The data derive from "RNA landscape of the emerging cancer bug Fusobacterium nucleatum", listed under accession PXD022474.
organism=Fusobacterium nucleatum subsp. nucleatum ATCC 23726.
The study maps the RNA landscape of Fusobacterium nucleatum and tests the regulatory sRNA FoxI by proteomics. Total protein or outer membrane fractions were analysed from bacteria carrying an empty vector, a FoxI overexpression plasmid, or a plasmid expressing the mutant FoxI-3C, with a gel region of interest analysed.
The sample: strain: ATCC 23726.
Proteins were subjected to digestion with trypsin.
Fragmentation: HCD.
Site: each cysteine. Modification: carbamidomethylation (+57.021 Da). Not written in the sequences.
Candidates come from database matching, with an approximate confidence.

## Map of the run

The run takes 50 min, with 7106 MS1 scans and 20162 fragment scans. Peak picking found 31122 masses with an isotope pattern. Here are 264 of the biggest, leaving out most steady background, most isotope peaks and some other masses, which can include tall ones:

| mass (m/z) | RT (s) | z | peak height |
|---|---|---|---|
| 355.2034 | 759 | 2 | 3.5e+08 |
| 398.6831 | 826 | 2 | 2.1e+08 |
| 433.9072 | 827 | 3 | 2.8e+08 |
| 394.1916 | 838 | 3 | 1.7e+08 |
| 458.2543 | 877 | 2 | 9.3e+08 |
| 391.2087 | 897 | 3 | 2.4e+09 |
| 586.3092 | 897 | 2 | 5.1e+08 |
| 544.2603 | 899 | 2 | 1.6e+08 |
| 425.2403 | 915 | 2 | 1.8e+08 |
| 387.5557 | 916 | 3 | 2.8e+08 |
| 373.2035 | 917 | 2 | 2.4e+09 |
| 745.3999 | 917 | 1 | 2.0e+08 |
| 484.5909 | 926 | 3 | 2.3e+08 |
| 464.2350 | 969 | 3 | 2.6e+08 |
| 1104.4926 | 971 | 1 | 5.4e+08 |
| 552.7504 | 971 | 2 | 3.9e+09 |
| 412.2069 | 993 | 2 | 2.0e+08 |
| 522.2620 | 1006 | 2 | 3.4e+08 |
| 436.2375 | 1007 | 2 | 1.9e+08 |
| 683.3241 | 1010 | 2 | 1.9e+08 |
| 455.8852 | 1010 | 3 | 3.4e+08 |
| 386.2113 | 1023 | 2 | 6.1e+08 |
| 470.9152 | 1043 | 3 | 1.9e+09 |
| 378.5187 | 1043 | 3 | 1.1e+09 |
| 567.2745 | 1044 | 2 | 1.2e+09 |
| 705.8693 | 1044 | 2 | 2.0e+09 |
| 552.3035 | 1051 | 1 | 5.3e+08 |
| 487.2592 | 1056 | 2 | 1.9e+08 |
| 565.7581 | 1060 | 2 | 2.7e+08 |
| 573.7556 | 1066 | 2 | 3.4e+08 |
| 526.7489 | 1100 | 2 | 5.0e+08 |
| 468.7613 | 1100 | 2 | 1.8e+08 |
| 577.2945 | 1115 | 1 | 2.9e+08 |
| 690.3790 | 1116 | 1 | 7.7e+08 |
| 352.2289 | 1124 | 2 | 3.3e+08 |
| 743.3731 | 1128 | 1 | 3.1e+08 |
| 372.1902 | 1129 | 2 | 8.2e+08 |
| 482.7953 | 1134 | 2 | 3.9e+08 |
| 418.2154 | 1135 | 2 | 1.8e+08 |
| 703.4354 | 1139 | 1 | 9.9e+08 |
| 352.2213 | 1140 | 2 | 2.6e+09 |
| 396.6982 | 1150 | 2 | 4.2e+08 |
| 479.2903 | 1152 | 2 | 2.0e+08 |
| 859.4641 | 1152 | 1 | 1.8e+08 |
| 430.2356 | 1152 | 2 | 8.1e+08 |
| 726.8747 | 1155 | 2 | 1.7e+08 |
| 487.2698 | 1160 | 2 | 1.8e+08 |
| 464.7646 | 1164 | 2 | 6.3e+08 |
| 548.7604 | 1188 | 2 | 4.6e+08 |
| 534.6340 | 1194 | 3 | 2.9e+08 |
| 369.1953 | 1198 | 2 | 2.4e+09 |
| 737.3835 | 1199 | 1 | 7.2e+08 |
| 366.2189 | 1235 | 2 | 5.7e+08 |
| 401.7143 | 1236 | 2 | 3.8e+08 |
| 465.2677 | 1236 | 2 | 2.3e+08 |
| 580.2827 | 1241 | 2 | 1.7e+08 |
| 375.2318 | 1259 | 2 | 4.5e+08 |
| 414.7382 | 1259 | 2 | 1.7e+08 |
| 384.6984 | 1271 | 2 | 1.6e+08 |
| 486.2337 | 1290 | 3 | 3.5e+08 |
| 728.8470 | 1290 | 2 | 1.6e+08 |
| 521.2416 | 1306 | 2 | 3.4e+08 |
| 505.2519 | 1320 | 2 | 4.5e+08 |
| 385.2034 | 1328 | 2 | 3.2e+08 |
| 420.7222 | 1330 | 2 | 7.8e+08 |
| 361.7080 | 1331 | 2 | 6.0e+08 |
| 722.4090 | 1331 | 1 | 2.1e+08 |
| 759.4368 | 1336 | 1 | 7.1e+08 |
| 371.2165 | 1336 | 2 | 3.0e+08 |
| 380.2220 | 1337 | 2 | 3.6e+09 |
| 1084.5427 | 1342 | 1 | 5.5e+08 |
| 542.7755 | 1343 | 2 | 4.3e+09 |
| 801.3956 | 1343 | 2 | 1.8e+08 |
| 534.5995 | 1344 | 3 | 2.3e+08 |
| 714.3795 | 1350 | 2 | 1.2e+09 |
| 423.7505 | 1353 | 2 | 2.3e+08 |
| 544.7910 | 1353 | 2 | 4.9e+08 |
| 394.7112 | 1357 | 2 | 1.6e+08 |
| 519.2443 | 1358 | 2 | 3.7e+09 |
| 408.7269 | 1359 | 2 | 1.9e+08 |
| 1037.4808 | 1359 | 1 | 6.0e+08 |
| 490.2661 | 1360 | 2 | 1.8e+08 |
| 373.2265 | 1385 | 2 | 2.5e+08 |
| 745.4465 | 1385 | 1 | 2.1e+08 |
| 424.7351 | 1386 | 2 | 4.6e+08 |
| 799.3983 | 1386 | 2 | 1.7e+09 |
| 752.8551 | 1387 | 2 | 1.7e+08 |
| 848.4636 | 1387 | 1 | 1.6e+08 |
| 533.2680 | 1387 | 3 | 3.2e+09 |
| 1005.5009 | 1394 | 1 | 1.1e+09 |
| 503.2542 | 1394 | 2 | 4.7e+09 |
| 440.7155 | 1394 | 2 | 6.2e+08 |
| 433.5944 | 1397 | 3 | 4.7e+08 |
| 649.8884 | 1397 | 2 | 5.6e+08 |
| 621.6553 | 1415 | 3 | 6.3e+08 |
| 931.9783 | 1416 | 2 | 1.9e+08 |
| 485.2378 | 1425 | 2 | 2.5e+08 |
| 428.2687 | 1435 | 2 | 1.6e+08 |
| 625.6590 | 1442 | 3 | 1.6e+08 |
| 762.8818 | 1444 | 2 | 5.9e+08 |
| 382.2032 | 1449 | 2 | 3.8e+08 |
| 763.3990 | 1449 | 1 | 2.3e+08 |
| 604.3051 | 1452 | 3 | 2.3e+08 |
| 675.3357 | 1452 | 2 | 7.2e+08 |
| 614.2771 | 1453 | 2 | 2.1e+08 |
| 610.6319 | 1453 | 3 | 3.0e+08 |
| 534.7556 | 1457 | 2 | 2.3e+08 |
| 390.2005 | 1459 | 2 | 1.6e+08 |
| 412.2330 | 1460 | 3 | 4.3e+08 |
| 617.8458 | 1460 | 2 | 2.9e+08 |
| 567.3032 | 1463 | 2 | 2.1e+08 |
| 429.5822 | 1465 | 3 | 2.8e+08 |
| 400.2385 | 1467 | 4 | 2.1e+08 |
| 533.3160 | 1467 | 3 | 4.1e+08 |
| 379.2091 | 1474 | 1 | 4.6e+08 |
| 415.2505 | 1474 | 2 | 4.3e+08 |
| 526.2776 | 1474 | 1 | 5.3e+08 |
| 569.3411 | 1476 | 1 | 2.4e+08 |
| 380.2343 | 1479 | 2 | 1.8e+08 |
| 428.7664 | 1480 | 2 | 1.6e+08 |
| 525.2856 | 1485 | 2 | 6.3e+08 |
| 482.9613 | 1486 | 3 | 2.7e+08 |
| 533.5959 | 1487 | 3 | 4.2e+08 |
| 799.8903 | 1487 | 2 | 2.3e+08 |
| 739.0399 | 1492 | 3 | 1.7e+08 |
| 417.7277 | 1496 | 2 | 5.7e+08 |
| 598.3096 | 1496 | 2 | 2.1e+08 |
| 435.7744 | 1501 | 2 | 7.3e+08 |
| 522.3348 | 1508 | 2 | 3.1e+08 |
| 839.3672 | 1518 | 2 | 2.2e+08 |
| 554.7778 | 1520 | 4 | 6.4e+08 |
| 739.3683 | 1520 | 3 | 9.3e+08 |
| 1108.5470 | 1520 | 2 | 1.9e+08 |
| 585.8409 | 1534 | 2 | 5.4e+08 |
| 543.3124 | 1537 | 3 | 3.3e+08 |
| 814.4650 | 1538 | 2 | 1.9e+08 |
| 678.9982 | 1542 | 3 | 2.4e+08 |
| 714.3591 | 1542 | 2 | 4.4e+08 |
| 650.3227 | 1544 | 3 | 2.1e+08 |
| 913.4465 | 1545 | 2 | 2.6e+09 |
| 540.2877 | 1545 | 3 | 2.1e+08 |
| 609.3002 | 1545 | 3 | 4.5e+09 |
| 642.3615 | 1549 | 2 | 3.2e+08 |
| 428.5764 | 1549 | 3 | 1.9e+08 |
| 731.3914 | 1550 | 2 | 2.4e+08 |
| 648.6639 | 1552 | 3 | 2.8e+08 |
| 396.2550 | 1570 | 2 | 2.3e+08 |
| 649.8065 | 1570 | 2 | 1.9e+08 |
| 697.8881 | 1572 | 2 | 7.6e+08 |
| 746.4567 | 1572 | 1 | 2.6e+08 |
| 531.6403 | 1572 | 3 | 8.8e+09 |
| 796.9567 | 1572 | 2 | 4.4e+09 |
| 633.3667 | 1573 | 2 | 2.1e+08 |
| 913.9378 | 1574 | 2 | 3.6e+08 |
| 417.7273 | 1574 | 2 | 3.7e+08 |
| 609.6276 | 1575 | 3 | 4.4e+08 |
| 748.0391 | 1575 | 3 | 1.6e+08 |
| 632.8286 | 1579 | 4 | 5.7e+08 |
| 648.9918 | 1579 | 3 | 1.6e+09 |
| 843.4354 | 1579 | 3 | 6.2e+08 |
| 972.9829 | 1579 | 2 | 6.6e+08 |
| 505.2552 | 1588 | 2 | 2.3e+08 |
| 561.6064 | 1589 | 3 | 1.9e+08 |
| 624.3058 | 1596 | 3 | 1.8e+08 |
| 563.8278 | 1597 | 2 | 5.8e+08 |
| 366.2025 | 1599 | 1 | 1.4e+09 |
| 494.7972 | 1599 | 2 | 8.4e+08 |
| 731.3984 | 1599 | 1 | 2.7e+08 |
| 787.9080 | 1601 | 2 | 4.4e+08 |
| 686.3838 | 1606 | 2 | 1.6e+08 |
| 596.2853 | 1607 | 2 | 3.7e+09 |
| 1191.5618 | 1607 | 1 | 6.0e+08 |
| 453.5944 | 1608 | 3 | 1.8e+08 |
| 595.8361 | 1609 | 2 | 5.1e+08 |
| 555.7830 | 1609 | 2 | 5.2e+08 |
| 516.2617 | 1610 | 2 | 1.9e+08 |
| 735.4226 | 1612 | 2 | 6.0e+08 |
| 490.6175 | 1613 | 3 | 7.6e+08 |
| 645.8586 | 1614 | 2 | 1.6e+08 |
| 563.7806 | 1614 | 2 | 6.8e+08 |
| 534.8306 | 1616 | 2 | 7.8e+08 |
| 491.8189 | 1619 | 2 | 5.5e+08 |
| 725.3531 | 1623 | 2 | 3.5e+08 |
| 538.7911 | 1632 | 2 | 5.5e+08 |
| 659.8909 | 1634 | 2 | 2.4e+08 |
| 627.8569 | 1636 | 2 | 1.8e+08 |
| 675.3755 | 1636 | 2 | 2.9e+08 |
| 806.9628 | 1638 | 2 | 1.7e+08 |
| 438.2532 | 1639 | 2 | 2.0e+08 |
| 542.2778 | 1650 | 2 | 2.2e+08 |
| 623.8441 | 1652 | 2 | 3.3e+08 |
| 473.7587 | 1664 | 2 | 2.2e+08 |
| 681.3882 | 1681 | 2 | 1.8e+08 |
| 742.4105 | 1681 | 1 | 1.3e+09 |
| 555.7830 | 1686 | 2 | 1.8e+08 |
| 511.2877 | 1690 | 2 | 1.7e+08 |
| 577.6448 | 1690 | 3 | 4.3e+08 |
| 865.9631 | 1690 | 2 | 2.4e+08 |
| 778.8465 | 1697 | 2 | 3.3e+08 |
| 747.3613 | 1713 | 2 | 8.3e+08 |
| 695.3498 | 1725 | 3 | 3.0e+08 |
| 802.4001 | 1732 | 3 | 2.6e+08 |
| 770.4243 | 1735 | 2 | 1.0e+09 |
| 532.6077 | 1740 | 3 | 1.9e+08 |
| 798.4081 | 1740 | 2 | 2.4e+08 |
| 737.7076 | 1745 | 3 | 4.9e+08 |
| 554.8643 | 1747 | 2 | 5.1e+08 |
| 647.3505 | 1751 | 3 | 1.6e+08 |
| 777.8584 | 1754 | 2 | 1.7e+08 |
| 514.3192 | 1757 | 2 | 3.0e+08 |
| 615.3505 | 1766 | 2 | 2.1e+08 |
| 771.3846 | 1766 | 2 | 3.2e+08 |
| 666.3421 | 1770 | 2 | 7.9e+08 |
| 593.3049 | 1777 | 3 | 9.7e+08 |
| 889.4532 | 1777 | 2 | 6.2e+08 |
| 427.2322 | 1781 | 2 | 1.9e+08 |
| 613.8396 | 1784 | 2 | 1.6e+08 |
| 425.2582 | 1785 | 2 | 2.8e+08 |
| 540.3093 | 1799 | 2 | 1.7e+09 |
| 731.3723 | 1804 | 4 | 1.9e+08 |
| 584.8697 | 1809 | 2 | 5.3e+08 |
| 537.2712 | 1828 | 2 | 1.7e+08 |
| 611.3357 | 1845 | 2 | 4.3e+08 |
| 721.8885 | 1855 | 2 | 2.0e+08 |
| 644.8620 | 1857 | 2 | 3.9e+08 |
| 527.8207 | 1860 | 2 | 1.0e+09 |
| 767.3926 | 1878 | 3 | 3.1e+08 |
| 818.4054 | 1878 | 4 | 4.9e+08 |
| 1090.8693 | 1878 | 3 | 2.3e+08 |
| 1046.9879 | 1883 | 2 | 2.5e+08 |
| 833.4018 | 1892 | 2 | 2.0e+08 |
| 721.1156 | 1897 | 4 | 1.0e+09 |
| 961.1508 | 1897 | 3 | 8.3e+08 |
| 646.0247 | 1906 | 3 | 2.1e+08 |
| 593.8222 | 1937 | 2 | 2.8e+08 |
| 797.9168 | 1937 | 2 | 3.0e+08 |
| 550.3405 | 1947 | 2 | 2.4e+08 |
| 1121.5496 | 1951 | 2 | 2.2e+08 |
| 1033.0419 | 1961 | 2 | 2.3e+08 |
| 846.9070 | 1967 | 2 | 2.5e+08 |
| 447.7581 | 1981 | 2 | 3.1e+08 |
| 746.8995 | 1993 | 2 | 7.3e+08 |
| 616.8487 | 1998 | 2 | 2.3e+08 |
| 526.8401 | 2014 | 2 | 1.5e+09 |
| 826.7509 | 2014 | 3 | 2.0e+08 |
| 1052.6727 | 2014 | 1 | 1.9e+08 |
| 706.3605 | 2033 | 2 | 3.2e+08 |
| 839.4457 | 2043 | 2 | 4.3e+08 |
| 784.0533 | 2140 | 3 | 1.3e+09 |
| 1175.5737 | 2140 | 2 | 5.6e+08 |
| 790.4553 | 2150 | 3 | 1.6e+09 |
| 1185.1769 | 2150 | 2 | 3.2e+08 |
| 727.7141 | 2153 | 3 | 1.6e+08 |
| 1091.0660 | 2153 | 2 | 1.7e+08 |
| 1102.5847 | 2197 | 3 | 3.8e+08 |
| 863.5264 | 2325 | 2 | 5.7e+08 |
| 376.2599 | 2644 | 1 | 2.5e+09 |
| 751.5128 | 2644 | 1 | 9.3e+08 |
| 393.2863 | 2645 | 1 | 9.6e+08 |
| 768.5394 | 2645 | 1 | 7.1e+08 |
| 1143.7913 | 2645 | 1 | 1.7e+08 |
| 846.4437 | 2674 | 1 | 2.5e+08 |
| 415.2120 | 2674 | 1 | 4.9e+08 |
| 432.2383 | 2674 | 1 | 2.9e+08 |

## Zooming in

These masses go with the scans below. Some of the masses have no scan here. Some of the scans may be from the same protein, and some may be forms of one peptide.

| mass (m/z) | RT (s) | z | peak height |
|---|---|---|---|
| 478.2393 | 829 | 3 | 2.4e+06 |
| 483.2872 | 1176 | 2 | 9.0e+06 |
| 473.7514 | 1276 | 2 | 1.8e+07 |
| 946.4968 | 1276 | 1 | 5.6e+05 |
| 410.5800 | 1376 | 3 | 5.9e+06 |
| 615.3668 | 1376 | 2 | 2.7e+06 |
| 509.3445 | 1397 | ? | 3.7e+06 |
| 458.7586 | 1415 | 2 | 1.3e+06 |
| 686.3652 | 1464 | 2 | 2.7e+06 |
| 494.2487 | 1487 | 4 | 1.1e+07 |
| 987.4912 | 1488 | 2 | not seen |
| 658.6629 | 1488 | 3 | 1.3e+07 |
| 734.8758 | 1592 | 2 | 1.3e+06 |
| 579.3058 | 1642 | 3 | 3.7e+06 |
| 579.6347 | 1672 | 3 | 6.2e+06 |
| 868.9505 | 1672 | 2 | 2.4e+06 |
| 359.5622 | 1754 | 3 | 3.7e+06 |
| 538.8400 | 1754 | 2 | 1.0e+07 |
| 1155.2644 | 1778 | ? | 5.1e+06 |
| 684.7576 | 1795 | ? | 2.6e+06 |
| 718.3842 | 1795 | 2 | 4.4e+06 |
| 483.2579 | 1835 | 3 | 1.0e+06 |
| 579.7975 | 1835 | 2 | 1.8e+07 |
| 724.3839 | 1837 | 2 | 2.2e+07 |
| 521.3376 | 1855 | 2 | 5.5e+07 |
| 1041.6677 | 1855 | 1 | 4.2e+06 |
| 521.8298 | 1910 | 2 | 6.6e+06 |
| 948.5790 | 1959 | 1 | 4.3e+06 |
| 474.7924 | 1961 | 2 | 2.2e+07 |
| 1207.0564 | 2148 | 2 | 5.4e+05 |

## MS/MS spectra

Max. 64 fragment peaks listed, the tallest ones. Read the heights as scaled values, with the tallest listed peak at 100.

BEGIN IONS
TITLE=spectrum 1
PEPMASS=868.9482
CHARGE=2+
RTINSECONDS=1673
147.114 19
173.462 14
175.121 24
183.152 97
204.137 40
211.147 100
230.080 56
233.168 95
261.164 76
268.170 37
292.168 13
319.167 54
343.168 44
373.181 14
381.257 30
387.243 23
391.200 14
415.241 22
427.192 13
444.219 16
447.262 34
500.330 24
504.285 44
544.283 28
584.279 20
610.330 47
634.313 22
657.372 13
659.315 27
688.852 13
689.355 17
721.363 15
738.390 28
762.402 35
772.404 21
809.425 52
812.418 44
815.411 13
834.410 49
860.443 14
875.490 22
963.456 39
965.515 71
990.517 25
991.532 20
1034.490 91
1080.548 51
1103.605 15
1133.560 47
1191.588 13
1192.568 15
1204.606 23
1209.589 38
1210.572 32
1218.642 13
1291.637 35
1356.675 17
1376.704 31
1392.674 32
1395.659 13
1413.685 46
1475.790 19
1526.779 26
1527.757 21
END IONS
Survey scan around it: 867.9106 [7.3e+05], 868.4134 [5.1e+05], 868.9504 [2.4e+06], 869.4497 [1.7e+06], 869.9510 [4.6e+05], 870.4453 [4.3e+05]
Matched peaks:
y1: 147.114
y2: 204.137
y3: 319.167
y4: 447.262
y5: 610.330
y6: 738.390
y7: 809.425
y9: 965.515
y10: 1080.548
y11: 1209.589
y12: 1356.675
y13: 1413.685
y14: 1526.779
y15++: 812.418
b2: 211.147
b4: 381.257
b6: 657.372
b7: 772.404
y6-NH3: 721.363
y11-H2O: 1191.588
y11-NH3: 1192.568
y13-H2O: 1395.659
a2: 183.152
prec-NH3++: 860.443
int(PLG): 268.170
int(N(deam)GVA): 343.168
int(PLGF): 415.241
int(PLGFE): 544.283
int(PLGFEN(deam)): 659.315
Putative peptide: LPLGFEN(deam)GVAQYKDGK
Match confidence: high, 99%
Source protein: Cyclically-permuted mutarotase family protein (HMPREF0397_0509, D5RBC4)

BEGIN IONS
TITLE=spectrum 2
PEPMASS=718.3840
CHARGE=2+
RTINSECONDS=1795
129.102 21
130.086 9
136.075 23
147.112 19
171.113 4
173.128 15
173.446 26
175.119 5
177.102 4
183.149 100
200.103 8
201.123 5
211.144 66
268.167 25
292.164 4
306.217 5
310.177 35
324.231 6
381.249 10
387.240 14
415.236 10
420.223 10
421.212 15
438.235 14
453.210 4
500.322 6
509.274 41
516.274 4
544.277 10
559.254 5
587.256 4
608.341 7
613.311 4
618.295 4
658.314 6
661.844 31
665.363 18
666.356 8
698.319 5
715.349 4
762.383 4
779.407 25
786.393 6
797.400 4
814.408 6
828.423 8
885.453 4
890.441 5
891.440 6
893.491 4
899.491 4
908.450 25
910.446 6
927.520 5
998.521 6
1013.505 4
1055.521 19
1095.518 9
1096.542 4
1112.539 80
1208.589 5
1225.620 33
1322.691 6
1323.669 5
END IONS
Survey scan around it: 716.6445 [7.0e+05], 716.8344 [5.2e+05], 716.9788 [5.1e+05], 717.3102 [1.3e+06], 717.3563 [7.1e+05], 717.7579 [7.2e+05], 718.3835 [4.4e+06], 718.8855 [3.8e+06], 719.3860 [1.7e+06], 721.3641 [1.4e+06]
Relative to scan 1, the neutral mass is about 301.13 Da lighter. Recurring here: that scan's b2, b4 and y1. Moved by the same mass, divided by the ion's charge: that scan's y10 to 779.407 (y7 here), y11 to 908.450 (y8 here), y13 to 1112.539 (y10 here), y15++ to 661.844 (y12++ here).
Matched peaks:
y1: 147.112
y2: 310.177
y3: 438.235
y4: 509.274
y5: 608.341
y6: 665.363
y7: 779.407
y8: 908.450
y9: 1055.521
y10: 1112.539
y11: 1225.620
y11++: 613.311
y12: 1322.691
y12++: 661.844
b2: 211.144
b3: 324.231
b4: 381.249
b8: 828.423
b10: 998.521
y1-H2O: 129.102
y1-NH3: 130.086
y2-H2O: 292.164
y3-H2O: 420.223
y3-NH3: 421.212
y7-NH3: 762.383
y8-H2O: 890.441
y10-NH3: 1095.518
y11-NH3: 1208.589
b3-H2O: 306.217
a2: 183.149
int(LG): 171.113
int(AQ): 200.103
int(PLG): 268.167
int(PLGF): 415.236
int(PLGFE): 544.277
imm. Y: 136.075
y8-H2O M+1: 891.440
Putative peptide: LPLGFENGVAQYK
Match confidence: high, 99%
Source protein: Cyclically-permuted mutarotase family protein (HMPREF0397_0509, D5RBC4)

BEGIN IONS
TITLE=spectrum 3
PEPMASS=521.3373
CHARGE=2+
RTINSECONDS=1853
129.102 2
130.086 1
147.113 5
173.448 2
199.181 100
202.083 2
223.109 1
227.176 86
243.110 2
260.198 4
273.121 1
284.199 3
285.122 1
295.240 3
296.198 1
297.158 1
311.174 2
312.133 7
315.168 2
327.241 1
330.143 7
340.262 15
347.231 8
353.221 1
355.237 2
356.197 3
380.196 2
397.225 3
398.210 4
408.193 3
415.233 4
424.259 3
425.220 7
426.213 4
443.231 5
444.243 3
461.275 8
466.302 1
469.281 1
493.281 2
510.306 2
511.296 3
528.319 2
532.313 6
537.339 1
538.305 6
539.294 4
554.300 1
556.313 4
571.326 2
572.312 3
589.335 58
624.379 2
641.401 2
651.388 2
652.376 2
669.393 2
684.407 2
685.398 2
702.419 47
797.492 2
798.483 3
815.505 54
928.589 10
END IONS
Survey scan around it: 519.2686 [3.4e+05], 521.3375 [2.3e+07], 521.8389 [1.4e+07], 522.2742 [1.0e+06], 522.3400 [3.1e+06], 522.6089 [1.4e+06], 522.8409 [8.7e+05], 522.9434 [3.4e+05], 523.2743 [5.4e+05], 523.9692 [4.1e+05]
Matched peaks:
y1: 147.113
y2: 260.198
y3: 347.231
y4: 461.275
y5: 532.313
y6: 589.335
y7: 702.419
y8: 815.505
y9: 928.589
b2: 227.176
b3: 340.262
y1-H2O: 129.102
y1-NH3: 130.086
y6-H2O: 571.326
y6-NH3: 572.312
y7-H2O: 684.407
y7-NH3: 685.398
y8-H2O: 797.492
y8-NH3: 798.483
a2: 199.181
int(NS): 202.083
int(GAN): 243.110
int(ANS): 273.121
int(LLG): 284.199
int(NSI-H2O): 297.158
int(NSI): 315.168
int(GANS): 330.143
int(LLGA): 355.237
int(LGAN): 356.197
Putative peptide: ILLLGANSIK
Match confidence: high, 99%
Source protein: Cyclically-permuted mutarotase family protein (HMPREF0397_0509, D5RBC4)

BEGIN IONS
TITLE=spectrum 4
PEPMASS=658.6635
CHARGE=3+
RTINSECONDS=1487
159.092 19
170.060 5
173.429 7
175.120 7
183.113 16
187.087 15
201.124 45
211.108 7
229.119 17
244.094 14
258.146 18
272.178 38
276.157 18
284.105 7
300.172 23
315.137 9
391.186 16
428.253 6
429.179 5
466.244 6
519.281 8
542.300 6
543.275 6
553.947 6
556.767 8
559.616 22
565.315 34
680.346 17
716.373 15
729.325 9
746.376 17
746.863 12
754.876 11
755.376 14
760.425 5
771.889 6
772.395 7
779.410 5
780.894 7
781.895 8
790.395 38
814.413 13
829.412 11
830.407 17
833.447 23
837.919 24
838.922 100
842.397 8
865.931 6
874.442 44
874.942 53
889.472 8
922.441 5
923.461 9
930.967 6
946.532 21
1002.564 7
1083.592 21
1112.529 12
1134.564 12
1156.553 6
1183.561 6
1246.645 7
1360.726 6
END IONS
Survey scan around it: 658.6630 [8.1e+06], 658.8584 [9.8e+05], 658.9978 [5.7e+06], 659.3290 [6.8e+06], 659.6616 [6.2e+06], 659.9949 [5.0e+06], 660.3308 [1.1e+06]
Matched peaks:
y2: 276.157
y3: 391.186
y4: 519.281
y7: 833.447
y8: 946.532
y9: 1083.592
y9++: 542.300
y10: 1246.645
y12++: 716.373
y13++: 780.894
y14++: 837.919
y15++: 930.967
b2: 300.172
y2-H2O: 258.146
y13-H2O++: 771.889
y14-NH3++: 829.412
y15-NH3++: 922.441
a2: 272.178
int(LSNL): 428.253
int(NEAN): 429.179
imm. W: 159.092
y13-H2O++ M+1: 772.395
Putative peptide: LWNEANYHLSNLKDEK
Match confidence: high, 99%
Source protein: Cyclically-permuted mutarotase family protein (HMPREF0397_0509, D5RBC4)

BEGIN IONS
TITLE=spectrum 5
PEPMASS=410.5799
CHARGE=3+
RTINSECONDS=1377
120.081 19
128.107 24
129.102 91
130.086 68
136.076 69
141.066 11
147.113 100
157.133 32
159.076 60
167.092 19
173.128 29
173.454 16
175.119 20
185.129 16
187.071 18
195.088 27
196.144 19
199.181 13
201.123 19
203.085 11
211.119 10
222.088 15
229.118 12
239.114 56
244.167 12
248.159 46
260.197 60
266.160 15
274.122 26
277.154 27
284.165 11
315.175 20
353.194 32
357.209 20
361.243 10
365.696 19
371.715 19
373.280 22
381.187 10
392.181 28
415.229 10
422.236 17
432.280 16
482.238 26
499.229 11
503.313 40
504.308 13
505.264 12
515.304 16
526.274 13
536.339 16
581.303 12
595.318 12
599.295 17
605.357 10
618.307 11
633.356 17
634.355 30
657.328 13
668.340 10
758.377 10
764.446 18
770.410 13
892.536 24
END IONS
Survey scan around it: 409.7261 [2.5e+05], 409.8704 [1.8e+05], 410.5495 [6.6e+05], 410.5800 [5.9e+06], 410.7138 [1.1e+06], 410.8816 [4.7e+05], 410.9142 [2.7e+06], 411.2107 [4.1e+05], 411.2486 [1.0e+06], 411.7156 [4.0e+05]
Matched peaks:
y1: 147.113
y2: 260.197
y3: 373.280
y4: 536.339
y6: 764.446
y7: 892.536
y8++: 515.304
b2: 201.123
b5: 581.303
y1-H2O: 129.102
y1-NH3: 130.086
a2: 173.128
int(HKD): 381.187
int(DLY): 392.181
int(THKD): 482.238
int(DLYL): 505.264
imm. Y: 136.076
Putative peptide: VTHKDLYLLK
Match confidence: high, 99%
Source protein: Cyclically-permuted mutarotase family protein (HMPREF0397_0509, D5RBC4)

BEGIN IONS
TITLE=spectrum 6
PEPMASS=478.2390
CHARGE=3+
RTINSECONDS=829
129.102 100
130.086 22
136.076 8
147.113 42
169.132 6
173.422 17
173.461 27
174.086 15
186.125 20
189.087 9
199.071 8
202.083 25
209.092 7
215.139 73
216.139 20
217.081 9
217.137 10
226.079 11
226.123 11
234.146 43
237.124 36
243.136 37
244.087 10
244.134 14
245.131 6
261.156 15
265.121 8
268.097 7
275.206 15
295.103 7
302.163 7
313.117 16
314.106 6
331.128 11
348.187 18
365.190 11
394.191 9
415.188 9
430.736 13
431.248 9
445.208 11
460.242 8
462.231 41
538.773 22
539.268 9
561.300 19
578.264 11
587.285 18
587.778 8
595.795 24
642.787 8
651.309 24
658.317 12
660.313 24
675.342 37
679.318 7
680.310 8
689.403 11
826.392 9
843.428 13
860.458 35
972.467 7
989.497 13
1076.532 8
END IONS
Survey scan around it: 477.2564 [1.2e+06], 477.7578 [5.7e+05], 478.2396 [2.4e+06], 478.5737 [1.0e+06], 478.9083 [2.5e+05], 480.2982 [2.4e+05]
Matched peaks:
y1: 147.113
y2: 261.156
y3: 348.187
y4: 462.231
y5: 561.300
y6: 675.342
y8: 860.458
y8++: 430.736
y9: 989.497
y10: 1076.532
y10++: 538.773
y11++: 595.795
y12++: 660.313
b2: 243.136
y1-H2O: 129.102
y1-NH3: 130.086
y2-NH3: 244.134
y4-NH3: 445.208
y6-NH3: 658.317
y8-NH3: 843.428
y9-NH3: 972.467
y11-NH3++: 587.285
y12-H2O++: 651.309
b11-NH3++: 578.264
a2: 215.139
int(NS-CO): 174.086
int(GK): 186.125
int(SE-CO): 189.087
int(SE-H2O): 199.071
int(NS): 202.083
int(SE): 217.081
int(ENS-H2O): 313.117
int(ENS): 331.128
Putative peptide: IENSEGKNVNSNK
Match confidence: high, 99%
Source protein: Cyclically-permuted mutarotase family protein (HMPREF0397_0509, D5RBC4)

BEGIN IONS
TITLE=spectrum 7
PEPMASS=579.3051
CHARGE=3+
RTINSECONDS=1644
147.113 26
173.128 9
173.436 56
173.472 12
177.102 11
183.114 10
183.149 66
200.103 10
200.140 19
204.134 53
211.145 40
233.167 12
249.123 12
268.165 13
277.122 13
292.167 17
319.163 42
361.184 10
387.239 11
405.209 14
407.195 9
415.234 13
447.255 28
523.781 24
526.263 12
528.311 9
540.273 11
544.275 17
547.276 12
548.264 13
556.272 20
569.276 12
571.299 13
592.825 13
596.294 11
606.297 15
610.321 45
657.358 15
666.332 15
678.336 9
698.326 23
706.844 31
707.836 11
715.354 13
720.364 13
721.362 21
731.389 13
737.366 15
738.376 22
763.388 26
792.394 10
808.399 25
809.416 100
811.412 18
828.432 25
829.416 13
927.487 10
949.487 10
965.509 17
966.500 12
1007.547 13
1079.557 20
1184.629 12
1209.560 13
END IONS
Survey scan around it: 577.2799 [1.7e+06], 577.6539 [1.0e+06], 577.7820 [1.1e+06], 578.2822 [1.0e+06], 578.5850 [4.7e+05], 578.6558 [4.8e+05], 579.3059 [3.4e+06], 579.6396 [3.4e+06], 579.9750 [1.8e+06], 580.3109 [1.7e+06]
Relative to scan 1, the neutral mass is about 0.99 Da lighter. Shared peaks include that scan's y1, y2, y3, y4, y5, y6, y7 and y9. Shifted by that mass: scan 1's y10 to 1079.557.
Matched peaks:
y1: 147.113
y2: 204.134
y3: 319.163
y4: 447.255
y5: 610.321
y6: 738.376
y7: 809.416
y7++: 405.209
y9: 965.509
y10: 1079.557
y10++: 540.273
y12++: 678.336
y13++: 706.844
y14++: 763.388
b2: 211.145
b5: 528.311
b6: 657.358
b8: 828.432
b9: 927.487
y6-H2O: 720.364
y6-NH3: 721.362
y6-NH3++: 361.184
y7-NH3: 792.394
y11-NH3++: 596.294
y13-NH3++: 698.326
b8-NH3: 811.412
a2: 183.149
int(AQ): 200.103
int(PLG): 268.165
int(YK): 292.167
int(YKD): 407.195
int(PLGF): 415.234
int(PLGFE): 544.275
Putative peptide: LPLGFENGVAQYKDGK
Match confidence: high, 99%
Source protein: Cyclically-permuted mutarotase family protein (HMPREF0397_0509, D5RBC4)

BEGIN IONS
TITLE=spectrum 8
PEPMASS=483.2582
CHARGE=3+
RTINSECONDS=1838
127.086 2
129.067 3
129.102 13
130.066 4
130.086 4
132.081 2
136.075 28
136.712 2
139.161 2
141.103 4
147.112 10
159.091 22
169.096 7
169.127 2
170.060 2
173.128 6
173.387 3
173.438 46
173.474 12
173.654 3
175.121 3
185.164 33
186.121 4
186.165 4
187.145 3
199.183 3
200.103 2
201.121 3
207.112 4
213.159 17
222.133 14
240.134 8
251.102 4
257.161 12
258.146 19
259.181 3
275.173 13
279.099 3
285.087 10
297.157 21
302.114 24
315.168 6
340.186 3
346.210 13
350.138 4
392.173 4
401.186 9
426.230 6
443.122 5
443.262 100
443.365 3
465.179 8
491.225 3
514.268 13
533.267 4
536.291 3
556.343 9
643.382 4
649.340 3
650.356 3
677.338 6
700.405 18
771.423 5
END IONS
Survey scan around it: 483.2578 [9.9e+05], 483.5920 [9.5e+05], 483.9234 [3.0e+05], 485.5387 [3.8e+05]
Matched peaks:
y1: 147.112
y2: 275.173
y3: 346.210
y4: 443.262
y4++: 222.133
y5: 556.343
y6: 643.382
y7: 700.405
y8: 771.423
b2: 213.159
b4: 514.268
b5: 677.338
y1-H2O: 129.102
y1-NH3: 130.086
y2-H2O: 257.161
y2-NH3: 258.146
y4-NH3: 426.230
a2: 185.164
a5: 649.340
int(AG): 129.067
int(PA-CO): 141.103
int(PA): 169.096
int(AQ): 200.103
int(DY-CO): 251.102
int(DY): 279.099
int(PAQ): 297.157
int(WD): 302.114
int(DYA): 350.138
int(VWD): 401.186
int(WDY): 465.179
imm. Y: 136.075
imm. W: 159.091
Putative peptide: LVWDYAGSLPAQK
Match confidence: high, 99%
Source protein: Cyclically-permuted mutarotase family protein (HMPREF0397_0509, D5RBC4)

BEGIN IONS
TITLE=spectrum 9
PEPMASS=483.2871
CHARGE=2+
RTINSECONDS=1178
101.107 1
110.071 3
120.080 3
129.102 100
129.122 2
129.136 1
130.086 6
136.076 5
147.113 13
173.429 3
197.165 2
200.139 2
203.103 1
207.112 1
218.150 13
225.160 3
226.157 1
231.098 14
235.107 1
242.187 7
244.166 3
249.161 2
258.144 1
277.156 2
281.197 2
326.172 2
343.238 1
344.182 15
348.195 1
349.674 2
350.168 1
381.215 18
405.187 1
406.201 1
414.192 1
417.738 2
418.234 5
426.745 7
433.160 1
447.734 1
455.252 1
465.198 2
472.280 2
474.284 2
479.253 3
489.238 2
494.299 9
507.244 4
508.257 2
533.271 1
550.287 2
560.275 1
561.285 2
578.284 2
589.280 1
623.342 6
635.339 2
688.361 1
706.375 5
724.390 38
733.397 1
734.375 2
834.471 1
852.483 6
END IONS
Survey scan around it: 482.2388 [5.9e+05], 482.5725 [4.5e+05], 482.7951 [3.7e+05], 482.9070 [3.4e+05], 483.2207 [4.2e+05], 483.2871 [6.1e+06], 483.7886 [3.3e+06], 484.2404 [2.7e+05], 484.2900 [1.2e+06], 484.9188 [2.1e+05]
Matched peaks:
y1: 147.113
y2: 218.150
y3: 381.215
y4: 494.299
y5: 623.342
y6: 724.390
y7: 852.483
y7++: 426.745
b2: 242.187
b3: 343.238
b4: 472.280
y1-H2O: 129.102
y1-NH3: 130.086
y2-H2O: 200.139
y6-H2O: 706.375
y7-H2O: 834.471
y7-H2O++: 417.738
y7-NH3++: 418.234
b2-NH3: 225.160
b4-NH3: 455.252
prec-H2O++: 474.284
int(TE-CO): 203.103
int(YA-CO): 207.112
int(TE): 231.098
int(YA): 235.107
int(IY-CO): 249.161
int(IY): 277.156
int(TEI-H2O): 326.172
int(TEI): 344.182
int(IYA): 348.195
int(EIY): 406.201
int(TEIY): 507.244
imm. K: 101.107
imm. Y: 136.076
Putative peptide: LKTEIYAK
Match confidence: high, 99%
Source protein: Cyclically-permuted mutarotase family protein (HMPREF0397_0509, D5RBC4)

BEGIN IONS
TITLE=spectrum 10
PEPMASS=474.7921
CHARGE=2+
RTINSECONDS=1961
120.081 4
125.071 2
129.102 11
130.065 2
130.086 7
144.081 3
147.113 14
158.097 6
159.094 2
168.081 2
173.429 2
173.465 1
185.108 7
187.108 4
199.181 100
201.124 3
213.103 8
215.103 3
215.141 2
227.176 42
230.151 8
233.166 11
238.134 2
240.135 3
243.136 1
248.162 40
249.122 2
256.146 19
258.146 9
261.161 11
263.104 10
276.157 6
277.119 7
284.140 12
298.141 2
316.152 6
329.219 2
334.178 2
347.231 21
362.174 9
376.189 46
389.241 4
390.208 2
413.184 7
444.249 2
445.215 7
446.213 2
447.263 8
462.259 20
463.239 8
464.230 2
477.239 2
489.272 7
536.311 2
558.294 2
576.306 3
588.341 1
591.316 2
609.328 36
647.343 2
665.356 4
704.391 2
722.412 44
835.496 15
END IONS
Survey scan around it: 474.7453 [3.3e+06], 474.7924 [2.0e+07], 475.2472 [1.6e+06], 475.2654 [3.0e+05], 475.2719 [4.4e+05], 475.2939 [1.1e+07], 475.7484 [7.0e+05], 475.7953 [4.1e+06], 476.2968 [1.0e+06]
Matched peaks:
y1: 147.113
y2: 248.162
y3: 347.231
y4: 462.259
y5: 609.328
y6: 722.412
y7: 835.496
b2: 227.176
y1-H2O: 129.102
y1-NH3: 130.086
y2-H2O: 230.151
y3-H2O: 329.219
y4-H2O: 444.249
y5-H2O: 591.316
a2: 199.181
int(DV-CO): 187.108
int(VT): 201.124
int(DV): 215.103
int(IF-CO): 233.166
int(IF): 261.161
int(FD): 263.104
int(DVT-H2O): 298.141
int(DVT): 316.152
int(FDV): 362.174
int(IFD): 376.189
int(LIFD): 489.272
imm. F: 120.081
Putative peptide: ILIFDVTK
Match confidence: high, 99%
Source protein: Cyclically-permuted mutarotase family protein (HMPREF0397_0509, D5RBC4)

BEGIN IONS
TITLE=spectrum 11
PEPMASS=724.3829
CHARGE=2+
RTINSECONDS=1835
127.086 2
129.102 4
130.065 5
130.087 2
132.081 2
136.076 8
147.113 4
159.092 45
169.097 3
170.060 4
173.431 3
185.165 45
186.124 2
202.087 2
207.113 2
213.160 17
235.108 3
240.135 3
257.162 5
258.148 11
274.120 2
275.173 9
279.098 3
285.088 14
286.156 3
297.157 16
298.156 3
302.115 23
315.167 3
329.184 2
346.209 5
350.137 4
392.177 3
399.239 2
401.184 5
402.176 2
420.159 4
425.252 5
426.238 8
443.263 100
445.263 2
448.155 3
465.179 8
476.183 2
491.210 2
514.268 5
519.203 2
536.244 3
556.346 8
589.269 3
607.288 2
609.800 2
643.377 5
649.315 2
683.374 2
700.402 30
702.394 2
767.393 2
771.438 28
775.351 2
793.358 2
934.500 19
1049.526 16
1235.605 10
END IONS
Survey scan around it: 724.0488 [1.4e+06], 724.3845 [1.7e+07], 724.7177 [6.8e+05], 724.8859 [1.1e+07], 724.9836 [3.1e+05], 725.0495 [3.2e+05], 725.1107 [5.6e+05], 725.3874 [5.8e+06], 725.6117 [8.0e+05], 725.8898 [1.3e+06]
The same neutral mass as scan 8, at another charge and at about the same time. Shared peaks include scan 8's y1, y2, y3, y4, y5, y6, y7 and y8.
Matched peaks:
y1: 147.113
y2: 275.173
y3: 346.209
y4: 443.263
y5: 556.346
y6: 643.377
y7: 700.402
y8: 771.438
y9: 934.500
y10: 1049.526
y11: 1235.605
b2: 213.160
b3: 399.239
b4: 514.268
y1-H2O: 129.102
y1-NH3: 130.087
y2-H2O: 257.162
y2-NH3: 258.148
y3-NH3: 329.184
y4-H2O: 425.252
y4-NH3: 426.238
y7-NH3: 683.374
y11-NH3++: 609.800
a2: 185.165
int(PA): 169.097
int(YA-CO): 207.113
int(YA): 235.108
int(WD-CO): 274.120
int(DY): 279.098
int(VW): 286.156
int(PAQ): 297.157
int(WD): 302.115
int(DYA): 350.137
int(VWD): 401.184
int(WDY): 465.179
imm. Y: 136.076
imm. W: 159.092
Putative peptide: LVWDYAGSLPAQK
Match confidence: high, 99%
Source protein: Cyclically-permuted mutarotase family protein (HMPREF0397_0509, D5RBC4)

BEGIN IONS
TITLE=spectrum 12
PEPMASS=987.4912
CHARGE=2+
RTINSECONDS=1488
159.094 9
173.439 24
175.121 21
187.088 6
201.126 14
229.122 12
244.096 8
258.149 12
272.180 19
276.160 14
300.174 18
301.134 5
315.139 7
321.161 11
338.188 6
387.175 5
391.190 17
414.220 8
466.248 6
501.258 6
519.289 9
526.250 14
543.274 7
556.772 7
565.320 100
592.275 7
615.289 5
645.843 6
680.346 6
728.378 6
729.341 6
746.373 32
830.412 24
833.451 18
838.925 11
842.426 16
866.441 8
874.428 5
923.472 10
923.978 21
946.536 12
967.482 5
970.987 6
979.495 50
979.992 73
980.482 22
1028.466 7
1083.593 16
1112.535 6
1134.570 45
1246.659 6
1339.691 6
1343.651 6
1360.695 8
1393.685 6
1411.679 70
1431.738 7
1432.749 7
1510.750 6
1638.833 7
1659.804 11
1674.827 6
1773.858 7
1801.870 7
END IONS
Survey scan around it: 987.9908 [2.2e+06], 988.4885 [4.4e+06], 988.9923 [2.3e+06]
The same neutral mass as scan 4, at another charge and at about the same time. Shared peaks include scan 4's b2, y2, y3, y4, y7, y8, y9 and y10.
Matched peaks:
y2: 276.160
y3: 391.190
y4: 519.289
y7: 833.451
y8: 946.536
y9: 1083.593
y10: 1246.659
y11: 1360.695
y12: 1431.738
y14: 1674.827
b2: 300.174
b3: 414.220
b8: 1028.466
y2-H2O: 258.149
a2: 272.180
imm. W: 159.094
y12 M+1: 1432.749
Putative peptide: LWNEANYHLSNLKDEK
Match confidence: high, 99%
Source protein: Cyclically-permuted mutarotase family protein (HMPREF0397_0509, D5RBC4)

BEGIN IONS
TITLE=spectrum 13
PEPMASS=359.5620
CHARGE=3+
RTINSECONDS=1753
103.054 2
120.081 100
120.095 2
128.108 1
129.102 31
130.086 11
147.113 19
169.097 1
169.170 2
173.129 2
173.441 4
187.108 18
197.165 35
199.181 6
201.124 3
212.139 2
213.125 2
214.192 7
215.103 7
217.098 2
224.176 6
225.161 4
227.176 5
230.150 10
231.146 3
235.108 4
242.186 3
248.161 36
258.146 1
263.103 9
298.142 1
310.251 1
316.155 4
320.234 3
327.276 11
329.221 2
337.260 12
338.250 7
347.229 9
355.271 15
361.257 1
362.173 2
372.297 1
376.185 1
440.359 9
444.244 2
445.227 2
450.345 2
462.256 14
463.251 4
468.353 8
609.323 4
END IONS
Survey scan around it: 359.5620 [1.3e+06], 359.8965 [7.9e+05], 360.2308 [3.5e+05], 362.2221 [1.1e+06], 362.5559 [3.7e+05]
Relative to scan 10, this peptide measures about 128.09 Da heavier. Recurring here: that scan's y1, y2, y3, y4 and y5. Moved by the same mass: that scan's b2 to 355.271 (b3 here).
Matched peaks:
y1: 147.113
y2: 248.161
y3: 347.229
y4: 462.256
y5: 609.323
b2: 242.186
b3: 355.271
b4: 468.353
y1-H2O: 129.102
y1-NH3: 130.086
y2-H2O: 230.150
y3-H2O: 329.221
y4-H2O: 444.244
y4-NH3: 445.227
b2-H2O: 224.176
b2-NH3: 225.161
b3-H2O: 337.260
b4-H2O: 450.345
a2: 214.192
a3: 327.276
a4: 440.359
int(VT-CO): 173.129
int(DV-CO): 187.108
int(IL-CO): 199.181
int(VT): 201.124
int(DV): 215.103
int(IL): 227.176
int(FD-CO): 235.108
int(FD): 263.103
int(FDV): 362.173
int(IFD): 376.185
imm. F: 120.081
Putative peptide: KILIFDVTK
Match confidence: high, 99%
Source protein: Cyclically-permuted mutarotase family protein (HMPREF0397_0509, D5RBC4)

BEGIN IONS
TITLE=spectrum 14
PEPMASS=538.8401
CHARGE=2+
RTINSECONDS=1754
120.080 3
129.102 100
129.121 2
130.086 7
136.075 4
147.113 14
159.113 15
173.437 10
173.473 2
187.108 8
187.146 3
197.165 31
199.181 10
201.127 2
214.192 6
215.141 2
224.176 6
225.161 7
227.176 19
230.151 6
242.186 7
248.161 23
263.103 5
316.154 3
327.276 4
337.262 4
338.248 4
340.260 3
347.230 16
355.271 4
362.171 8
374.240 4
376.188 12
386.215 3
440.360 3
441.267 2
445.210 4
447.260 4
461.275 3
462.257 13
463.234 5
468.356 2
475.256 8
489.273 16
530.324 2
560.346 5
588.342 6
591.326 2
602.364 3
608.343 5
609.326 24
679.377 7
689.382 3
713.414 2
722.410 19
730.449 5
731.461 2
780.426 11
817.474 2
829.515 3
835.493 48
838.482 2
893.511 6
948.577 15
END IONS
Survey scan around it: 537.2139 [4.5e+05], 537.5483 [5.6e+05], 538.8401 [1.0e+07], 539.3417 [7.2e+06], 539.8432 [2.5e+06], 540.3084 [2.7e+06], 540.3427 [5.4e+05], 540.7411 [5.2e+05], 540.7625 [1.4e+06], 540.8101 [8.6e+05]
Same neutral mass as scan 13, at another charge and at about the same time. Shared peaks include scan 13's b2, b3, b4, y1, y2, y3, y4 and y5.
Matched peaks:
y1: 147.113
y2: 248.161
y3: 347.230
y4: 462.257
y5: 609.326
y6: 722.410
y7: 835.493
y8: 948.577
b2: 242.186
b3: 355.271
b4: 468.356
b6: 730.449
b7: 829.515
y1-H2O: 129.102
y1-NH3: 130.086
y2-H2O: 230.151
b2-H2O: 224.176
b2-NH3: 225.161
b3-H2O: 337.262
b3-NH3: 338.248
a2: 214.192
a3: 327.276
a4: 440.360
prec-NH3++: 530.324
int(IL-CO): 199.181
int(IL): 227.176
int(FD): 263.103
int(DVT): 316.154
int(ILI): 340.260
int(FDV): 362.171
int(IFD): 376.188
int(IFDV): 475.256
int(LIFD): 489.273
imm. F: 120.080
Putative peptide: KILIFDVTK
Match confidence: high, 99%
Source protein: Cyclically-permuted mutarotase family protein (HMPREF0397_0509, D5RBC4)

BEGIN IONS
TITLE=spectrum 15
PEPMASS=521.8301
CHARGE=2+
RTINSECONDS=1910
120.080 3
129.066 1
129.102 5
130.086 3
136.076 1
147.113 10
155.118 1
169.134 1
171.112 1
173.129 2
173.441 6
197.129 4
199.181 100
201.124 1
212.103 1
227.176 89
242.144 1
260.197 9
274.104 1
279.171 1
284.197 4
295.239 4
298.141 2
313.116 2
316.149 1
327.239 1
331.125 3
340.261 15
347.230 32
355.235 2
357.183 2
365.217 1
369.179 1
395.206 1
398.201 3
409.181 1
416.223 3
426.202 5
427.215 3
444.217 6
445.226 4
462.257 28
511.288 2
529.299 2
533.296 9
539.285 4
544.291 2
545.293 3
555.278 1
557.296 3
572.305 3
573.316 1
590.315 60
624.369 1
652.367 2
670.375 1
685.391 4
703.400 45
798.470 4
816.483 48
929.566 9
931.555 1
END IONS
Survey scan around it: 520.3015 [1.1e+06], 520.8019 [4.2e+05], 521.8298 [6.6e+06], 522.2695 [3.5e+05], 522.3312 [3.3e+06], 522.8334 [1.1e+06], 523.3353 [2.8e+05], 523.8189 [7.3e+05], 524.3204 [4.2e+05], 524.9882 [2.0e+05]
Compared with scan 3, the neutral mass is about 0.99 Da heavier. Recurring here: that scan's b2, b3, y1, y2 and y3. Moved by the same mass: scan 3's y4 to 462.257, y5 to 533.296, y6 to 590.315, y7 to 703.400, y8 to 816.483.
Matched peaks:
y1: 147.113
y2: 260.197
y3: 347.230
y4: 462.257
y5: 533.296
y6: 590.315
y7: 703.400
y8: 816.483
y9: 929.566
b2: 227.176
b3: 340.261
y1-H2O: 129.102
y1-NH3: 130.086
y4-NH3: 445.226
y6-H2O: 572.305
y7-H2O: 685.391
y8-H2O: 798.470
a2: 199.181
int(GA): 129.066
int(LG): 171.112
int(SI-CO): 173.129
int(SI): 201.124
int(AN(deam)S): 274.104
int(LLG): 284.197
int(N(deam)SI-H2O): 298.141
int(N(deam)SI): 316.149
int(GAN(deam)S): 331.125
int(LLGA): 355.235
Putative peptide: ILLLGAN(deam)SIK
Match confidence: high, 99%
Source protein: Cyclically-permuted mutarotase family protein (HMPREF0397_0509, D5RBC4)

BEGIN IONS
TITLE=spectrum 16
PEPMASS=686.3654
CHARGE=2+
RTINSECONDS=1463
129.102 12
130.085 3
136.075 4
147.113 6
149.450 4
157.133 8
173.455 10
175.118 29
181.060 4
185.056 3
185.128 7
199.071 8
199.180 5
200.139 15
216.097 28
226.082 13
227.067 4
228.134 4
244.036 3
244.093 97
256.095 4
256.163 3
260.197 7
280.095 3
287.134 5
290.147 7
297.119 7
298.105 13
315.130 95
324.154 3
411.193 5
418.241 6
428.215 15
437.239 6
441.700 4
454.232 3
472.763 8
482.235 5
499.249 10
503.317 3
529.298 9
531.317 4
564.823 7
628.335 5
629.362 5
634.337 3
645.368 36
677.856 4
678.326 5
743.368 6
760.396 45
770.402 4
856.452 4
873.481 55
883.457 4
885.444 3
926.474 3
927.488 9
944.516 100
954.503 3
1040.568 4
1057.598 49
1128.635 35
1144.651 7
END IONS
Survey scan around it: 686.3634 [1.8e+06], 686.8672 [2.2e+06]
Matched peaks:
y1: 175.118
y2: 290.147
y3: 418.241
y4: 531.317
y5: 645.368
y6: 760.396
y7: 873.481
y7++: 437.239
y8: 944.516
y8++: 472.763
y9: 1057.598
y9++: 529.298
y10: 1128.635
y10++: 564.823
b2: 244.093
b3: 315.130
b4: 428.215
b5: 499.249
b9: 954.503
y5-NH3: 628.335
y6-NH3: 743.368
y7-NH3: 856.452
y8-NH3: 927.488
y9-NH3: 1040.568
b2-H2O: 226.082
b2-NH3: 227.067
b3-H2O: 297.119
b3-NH3: 298.105
b4-NH3: 411.193
a2: 216.097
a3: 287.134
prec-NH3++: 677.856
int(AL-CO): 157.133
int(AL): 185.128
int(NL-CO): 200.139
int(NL): 228.134
Putative peptide: NEALAIDNLKDR
Match confidence: high, 99%
Source protein: Protein translocase subunit SecA (secA, Q8RI93)

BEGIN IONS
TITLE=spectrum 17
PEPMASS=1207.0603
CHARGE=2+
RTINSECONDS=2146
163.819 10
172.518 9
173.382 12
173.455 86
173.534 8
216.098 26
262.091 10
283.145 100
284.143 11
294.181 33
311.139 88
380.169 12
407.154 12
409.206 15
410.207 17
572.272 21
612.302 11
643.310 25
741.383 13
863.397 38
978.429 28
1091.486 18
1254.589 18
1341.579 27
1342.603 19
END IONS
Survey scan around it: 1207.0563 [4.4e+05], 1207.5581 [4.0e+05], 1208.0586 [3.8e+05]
Matched peaks:
y2: 294.181
y3: 409.206
y4: 572.272
y5: 643.310
y7: 863.397
y8: 978.429
y9: 1091.486
y10: 1254.589
y11: 1341.579
b2: 311.139
b3: 410.207
a2: 283.145
int(DGYA): 407.154
Putative peptide: FYVFSGGSNISYIDGYAYDFK
Match confidence: high, 99%
Source protein: Cyclically-permuted mutarotase family protein (HMPREF0397_0509, D5RBC4)

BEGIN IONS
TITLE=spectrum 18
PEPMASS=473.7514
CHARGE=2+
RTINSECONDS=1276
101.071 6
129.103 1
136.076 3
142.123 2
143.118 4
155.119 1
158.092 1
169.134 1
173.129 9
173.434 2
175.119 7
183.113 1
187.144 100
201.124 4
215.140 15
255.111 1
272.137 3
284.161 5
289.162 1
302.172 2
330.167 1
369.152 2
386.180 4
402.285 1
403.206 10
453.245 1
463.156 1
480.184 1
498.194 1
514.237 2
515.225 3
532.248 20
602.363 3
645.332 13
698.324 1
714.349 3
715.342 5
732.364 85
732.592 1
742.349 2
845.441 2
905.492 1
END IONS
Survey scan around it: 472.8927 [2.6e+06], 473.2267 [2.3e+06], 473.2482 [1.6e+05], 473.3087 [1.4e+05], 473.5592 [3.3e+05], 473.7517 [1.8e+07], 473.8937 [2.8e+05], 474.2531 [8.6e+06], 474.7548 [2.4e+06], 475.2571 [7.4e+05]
Matched peaks:
y1: 175.119
y2: 289.162
y3: 403.206
y4: 532.248
y5: 645.332
y6: 732.364
y7: 845.441
b2: 215.140
b3: 302.172
y1-NH3: 158.092
y2-NH3: 272.137
y3-NH3: 386.180
y4-H2O: 514.237
y4-NH3: 515.225
y6-H2O: 714.349
y6-NH3: 715.342
b3-H2O: 284.161
a2: 187.144
int(LS-CO): 173.129
int(LS-H2O): 183.113
int(LS): 201.124
int(SIE): 330.167
Putative peptide: TLSIENNR
Match confidence: high, 99%
Source protein: Cyclically-permuted mutarotase family protein (HMPREF0397_0509, D5RBC4)

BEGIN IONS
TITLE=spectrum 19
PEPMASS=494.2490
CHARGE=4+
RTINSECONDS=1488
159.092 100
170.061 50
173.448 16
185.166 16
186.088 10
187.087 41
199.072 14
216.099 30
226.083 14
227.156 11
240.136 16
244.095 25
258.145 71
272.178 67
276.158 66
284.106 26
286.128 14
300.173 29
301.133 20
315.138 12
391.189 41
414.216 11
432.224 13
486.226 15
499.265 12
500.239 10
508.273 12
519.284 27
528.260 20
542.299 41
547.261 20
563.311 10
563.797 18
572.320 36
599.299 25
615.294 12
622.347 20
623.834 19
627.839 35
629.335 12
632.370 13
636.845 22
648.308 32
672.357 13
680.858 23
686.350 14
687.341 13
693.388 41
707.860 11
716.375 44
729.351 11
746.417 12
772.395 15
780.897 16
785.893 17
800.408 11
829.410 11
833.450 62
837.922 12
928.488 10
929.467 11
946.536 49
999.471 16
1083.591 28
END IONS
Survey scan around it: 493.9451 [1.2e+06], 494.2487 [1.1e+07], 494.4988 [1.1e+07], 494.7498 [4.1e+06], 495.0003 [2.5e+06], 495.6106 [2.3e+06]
Same neutral mass as scan 12, in a different charge state and at about the same time. The peaks in common include that scan's b2, b3, y2, y3, y4, y7, y8 and y9.
Matched peaks:
y2: 276.158
y3: 391.189
y4: 519.284
y5: 632.370
y6: 746.417
y7: 833.450
y8: 946.536
y9: 1083.591
y9++: 542.299
y10++: 623.834
y11++: 680.858
y12++: 716.375
y13++: 780.897
y14++: 837.922
b2: 300.173
b3: 414.216
y2-H2O: 258.145
y3-H2O++: 187.087
y12-NH3++: 707.860
y13-NH3++: 772.395
y14-NH3++: 829.410
a2: 272.178
int(AN): 186.088
int(NE-CO): 216.099
int(NE-H2O): 226.083
int(NE): 244.095
int(WN): 301.133
int(NYHL): 528.260
imm. W: 159.092
Putative peptide: LWNEANYHLSNLKDEK
Match confidence: high, 99%
Source protein: Cyclically-permuted mutarotase family protein (HMPREF0397_0509, D5RBC4)

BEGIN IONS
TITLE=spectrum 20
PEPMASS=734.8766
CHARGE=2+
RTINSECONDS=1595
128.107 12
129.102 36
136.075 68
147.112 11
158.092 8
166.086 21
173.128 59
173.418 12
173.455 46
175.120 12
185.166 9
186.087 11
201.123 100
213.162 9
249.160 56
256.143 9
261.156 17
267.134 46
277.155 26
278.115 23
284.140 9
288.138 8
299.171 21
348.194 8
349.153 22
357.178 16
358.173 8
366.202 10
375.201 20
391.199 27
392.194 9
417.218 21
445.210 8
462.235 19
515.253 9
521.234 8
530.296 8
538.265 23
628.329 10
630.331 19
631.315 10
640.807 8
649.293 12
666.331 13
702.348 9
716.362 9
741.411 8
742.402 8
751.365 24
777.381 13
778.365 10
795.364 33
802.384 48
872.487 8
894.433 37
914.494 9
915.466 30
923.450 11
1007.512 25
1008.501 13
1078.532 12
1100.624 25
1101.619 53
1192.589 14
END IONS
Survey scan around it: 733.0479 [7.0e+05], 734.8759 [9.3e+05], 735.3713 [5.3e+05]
Matched peaks:
y1: 147.112
y2: 261.156
y3: 375.201
y4: 538.265
y5: 666.331
y6: 795.364
y7: 894.433
y8: 1007.512
y9: 1078.532
y10: 1192.589
b2: 277.155
b3: 391.199
b4: 462.235
y1-H2O: 129.102
y3-NH3: 358.173
y4-NH3: 521.234
y5-NH3: 649.293
b4-NH3: 445.210
a2: 249.160
int(NAL): 299.171
int(YNA): 349.153
int(VEQ): 357.178
imm. Y: 136.075
Putative peptide: IYNALVEQYNNK
Match confidence: high, 99%
Source protein: Protein translocase subunit SecA (secA, Q8RI93)

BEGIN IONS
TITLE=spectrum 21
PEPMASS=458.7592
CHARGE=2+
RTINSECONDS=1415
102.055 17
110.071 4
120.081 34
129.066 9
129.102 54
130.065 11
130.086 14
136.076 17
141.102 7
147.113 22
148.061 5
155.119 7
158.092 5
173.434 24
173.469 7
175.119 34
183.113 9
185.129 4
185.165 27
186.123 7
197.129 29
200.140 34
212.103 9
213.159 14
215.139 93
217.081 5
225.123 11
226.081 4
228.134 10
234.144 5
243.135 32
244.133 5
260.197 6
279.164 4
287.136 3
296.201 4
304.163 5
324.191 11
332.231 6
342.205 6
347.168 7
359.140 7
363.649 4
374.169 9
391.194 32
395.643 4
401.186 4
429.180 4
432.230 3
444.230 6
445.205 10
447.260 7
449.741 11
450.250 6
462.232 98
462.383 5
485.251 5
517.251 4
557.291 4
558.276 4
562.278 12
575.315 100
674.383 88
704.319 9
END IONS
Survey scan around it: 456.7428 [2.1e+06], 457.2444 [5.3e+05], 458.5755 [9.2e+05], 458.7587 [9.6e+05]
Matched peaks:
y1: 175.119
y2: 304.163
y3: 391.194
y4: 462.232
y5: 575.315
y6: 674.383
b2: 243.135
b3: 342.205
y1-NH3: 158.092
y2-NH3: 287.136
y3-NH3: 374.169
y4-NH3: 445.205
b2-H2O: 225.123
b3-H2O: 324.191
a1: 102.055
a2: 215.139
prec-NH3++: 450.250
int(LA): 185.129
int(IV-CO): 185.165
int(IV): 213.159
int(SE): 217.081
Putative peptide: EIVLASER
Match confidence: high, 99%
Source protein: Putative glycolate oxidase, subunit GlcD (glcD, D5REL4)

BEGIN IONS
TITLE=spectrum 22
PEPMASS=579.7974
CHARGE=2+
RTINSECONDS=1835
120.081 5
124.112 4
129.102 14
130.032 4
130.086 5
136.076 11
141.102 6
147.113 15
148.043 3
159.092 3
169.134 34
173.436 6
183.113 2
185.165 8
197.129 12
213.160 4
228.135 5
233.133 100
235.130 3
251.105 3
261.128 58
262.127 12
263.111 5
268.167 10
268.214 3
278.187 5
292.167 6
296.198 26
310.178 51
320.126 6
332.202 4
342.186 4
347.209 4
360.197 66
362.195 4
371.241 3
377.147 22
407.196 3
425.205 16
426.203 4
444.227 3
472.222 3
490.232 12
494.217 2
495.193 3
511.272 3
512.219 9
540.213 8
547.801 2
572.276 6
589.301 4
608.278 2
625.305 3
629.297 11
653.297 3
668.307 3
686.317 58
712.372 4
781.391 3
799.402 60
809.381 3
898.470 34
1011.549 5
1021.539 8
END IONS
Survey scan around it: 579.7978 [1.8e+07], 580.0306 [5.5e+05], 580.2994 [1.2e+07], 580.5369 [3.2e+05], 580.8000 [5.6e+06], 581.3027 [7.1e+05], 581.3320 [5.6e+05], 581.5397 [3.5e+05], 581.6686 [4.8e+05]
Matched peaks:
y1: 147.113
y2: 310.178
y3: 425.205
y4: 572.276
y5: 629.297
y6: 686.317
y7: 799.402
y8: 898.470
y9: 1011.549
b2: 261.128
b3: 360.197
y1-H2O: 129.102
y1-NH3: 130.086
y2-H2O: 292.167
y3-H2O: 407.196
y6-H2O: 668.307
y7-H2O: 781.391
b2-CH4SO: 197.129
b3-CH4SO: 296.198
b3-H2O: 342.186
a2: 233.133
a3: 332.202
prec-CH4SO++: 547.801
int(LV-CO): 185.165
int(LV): 213.160
int(IGG): 228.135
int(GFD): 320.126
int(GGFD): 377.147
imm. F: 120.081
imm. Y: 136.076
Putative peptide: M(ox)LVIGGFDYK
Match confidence: high, 99%
Source protein: Cyclically-permuted mutarotase family protein (HMPREF0397_0509, D5RBC4)

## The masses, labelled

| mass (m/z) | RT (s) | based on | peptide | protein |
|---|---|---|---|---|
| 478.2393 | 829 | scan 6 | IENSEGKNVNSNK | Cyclically-permuted mutarotase family protein (D5RBC4) |
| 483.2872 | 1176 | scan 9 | LKTEIYAK | Cyclically-permuted mutarotase family protein (D5RBC4) |
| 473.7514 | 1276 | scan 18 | TLSIENNR | Cyclically-permuted mutarotase family protein (D5RBC4) |
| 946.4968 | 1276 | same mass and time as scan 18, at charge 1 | TLSIENNR | Cyclically-permuted mutarotase family protein (D5RBC4) |
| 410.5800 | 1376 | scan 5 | VTHKDLYLLK | Cyclically-permuted mutarotase family protein (D5RBC4) |
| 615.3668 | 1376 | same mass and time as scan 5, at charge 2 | VTHKDLYLLK | Cyclically-permuted mutarotase family protein (D5RBC4) |
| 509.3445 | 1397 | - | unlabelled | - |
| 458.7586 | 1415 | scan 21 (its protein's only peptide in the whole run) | EIVLASER | glcD (rests on one peptide) |
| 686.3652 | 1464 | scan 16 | NEALAIDNLKDR | secA |
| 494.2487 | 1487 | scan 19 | LWNEANYHLSNLKDEK | Cyclically-permuted mutarotase family protein (D5RBC4) |
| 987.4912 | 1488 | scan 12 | LWNEANYHLSNLKDEK | Cyclically-permuted mutarotase family protein (D5RBC4) |
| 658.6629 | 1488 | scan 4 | LWNEANYHLSNLKDEK | Cyclically-permuted mutarotase family protein (D5RBC4) |
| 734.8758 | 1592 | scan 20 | IYNALVEQYNNK | secA |
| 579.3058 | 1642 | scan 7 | LPLGFENGVAQYKDGK | Cyclically-permuted mutarotase family protein (D5RBC4) |
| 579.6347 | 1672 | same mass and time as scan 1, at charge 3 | LPLGFEN(deam)GVAQYKDGK | Cyclically-permuted mutarotase family protein (D5RBC4) |
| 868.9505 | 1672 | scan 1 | LPLGFEN(deam)GVAQYKDGK | Cyclically-permuted mutarotase family protein (D5RBC4) |
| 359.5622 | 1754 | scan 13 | KILIFDVTK | Cyclically-permuted mutarotase family protein (D5RBC4) |
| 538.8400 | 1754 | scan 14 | KILIFDVTK | Cyclically-permuted mutarotase family protein (D5RBC4) |
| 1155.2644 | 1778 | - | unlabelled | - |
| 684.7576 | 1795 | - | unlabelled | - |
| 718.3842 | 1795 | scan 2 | LPLGFENGVAQYK | Cyclically-permuted mutarotase family protein (D5RBC4) |
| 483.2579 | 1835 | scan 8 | LVWDYAGSLPAQK | Cyclically-permuted mutarotase family protein (D5RBC4) |
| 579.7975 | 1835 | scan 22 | M(ox)LVIGGFDYK | Cyclically-permuted mutarotase family protein (D5RBC4) |
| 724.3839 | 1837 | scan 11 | LVWDYAGSLPAQK | Cyclically-permuted mutarotase family protein (D5RBC4) |
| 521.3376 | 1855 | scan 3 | ILLLGANSIK | Cyclically-permuted mutarotase family protein (D5RBC4) |
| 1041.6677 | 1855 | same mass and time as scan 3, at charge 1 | ILLLGANSIK | Cyclically-permuted mutarotase family protein (D5RBC4) |
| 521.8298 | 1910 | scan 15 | ILLLGAN(deam)SIK | Cyclically-permuted mutarotase family protein (D5RBC4) |
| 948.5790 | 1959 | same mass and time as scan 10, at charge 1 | ILIFDVTK | Cyclically-permuted mutarotase family protein (D5RBC4) |
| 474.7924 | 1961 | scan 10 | ILIFDVTK | Cyclically-permuted mutarotase family protein (D5RBC4) |
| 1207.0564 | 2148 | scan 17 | FYVFSGGSNISYIDGYAYDFK | Cyclically-permuted mutarotase family protein (D5RBC4) |

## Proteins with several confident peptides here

- Scans 1, 2, 3, 4, 5, 6, 7, 8, 9, 10, 11, 12, 13, 14, 15, 17, 18, 19 and 22: 13 peptides of Cyclically-permuted mutarotase family protein (HMPREF0397_0509, D5RBC4). These scans cover residues 24-44, 83-92, 149-172, 180-192, 226-246, 263-272, 278-303 and 324-332 of its 382 residues.
- Scans 16 and 20: 2 peptides of Protein translocase subunit SecA (secA, Q8RI93). These scans cover residues 674-685 and 745-756 of its 869 residues.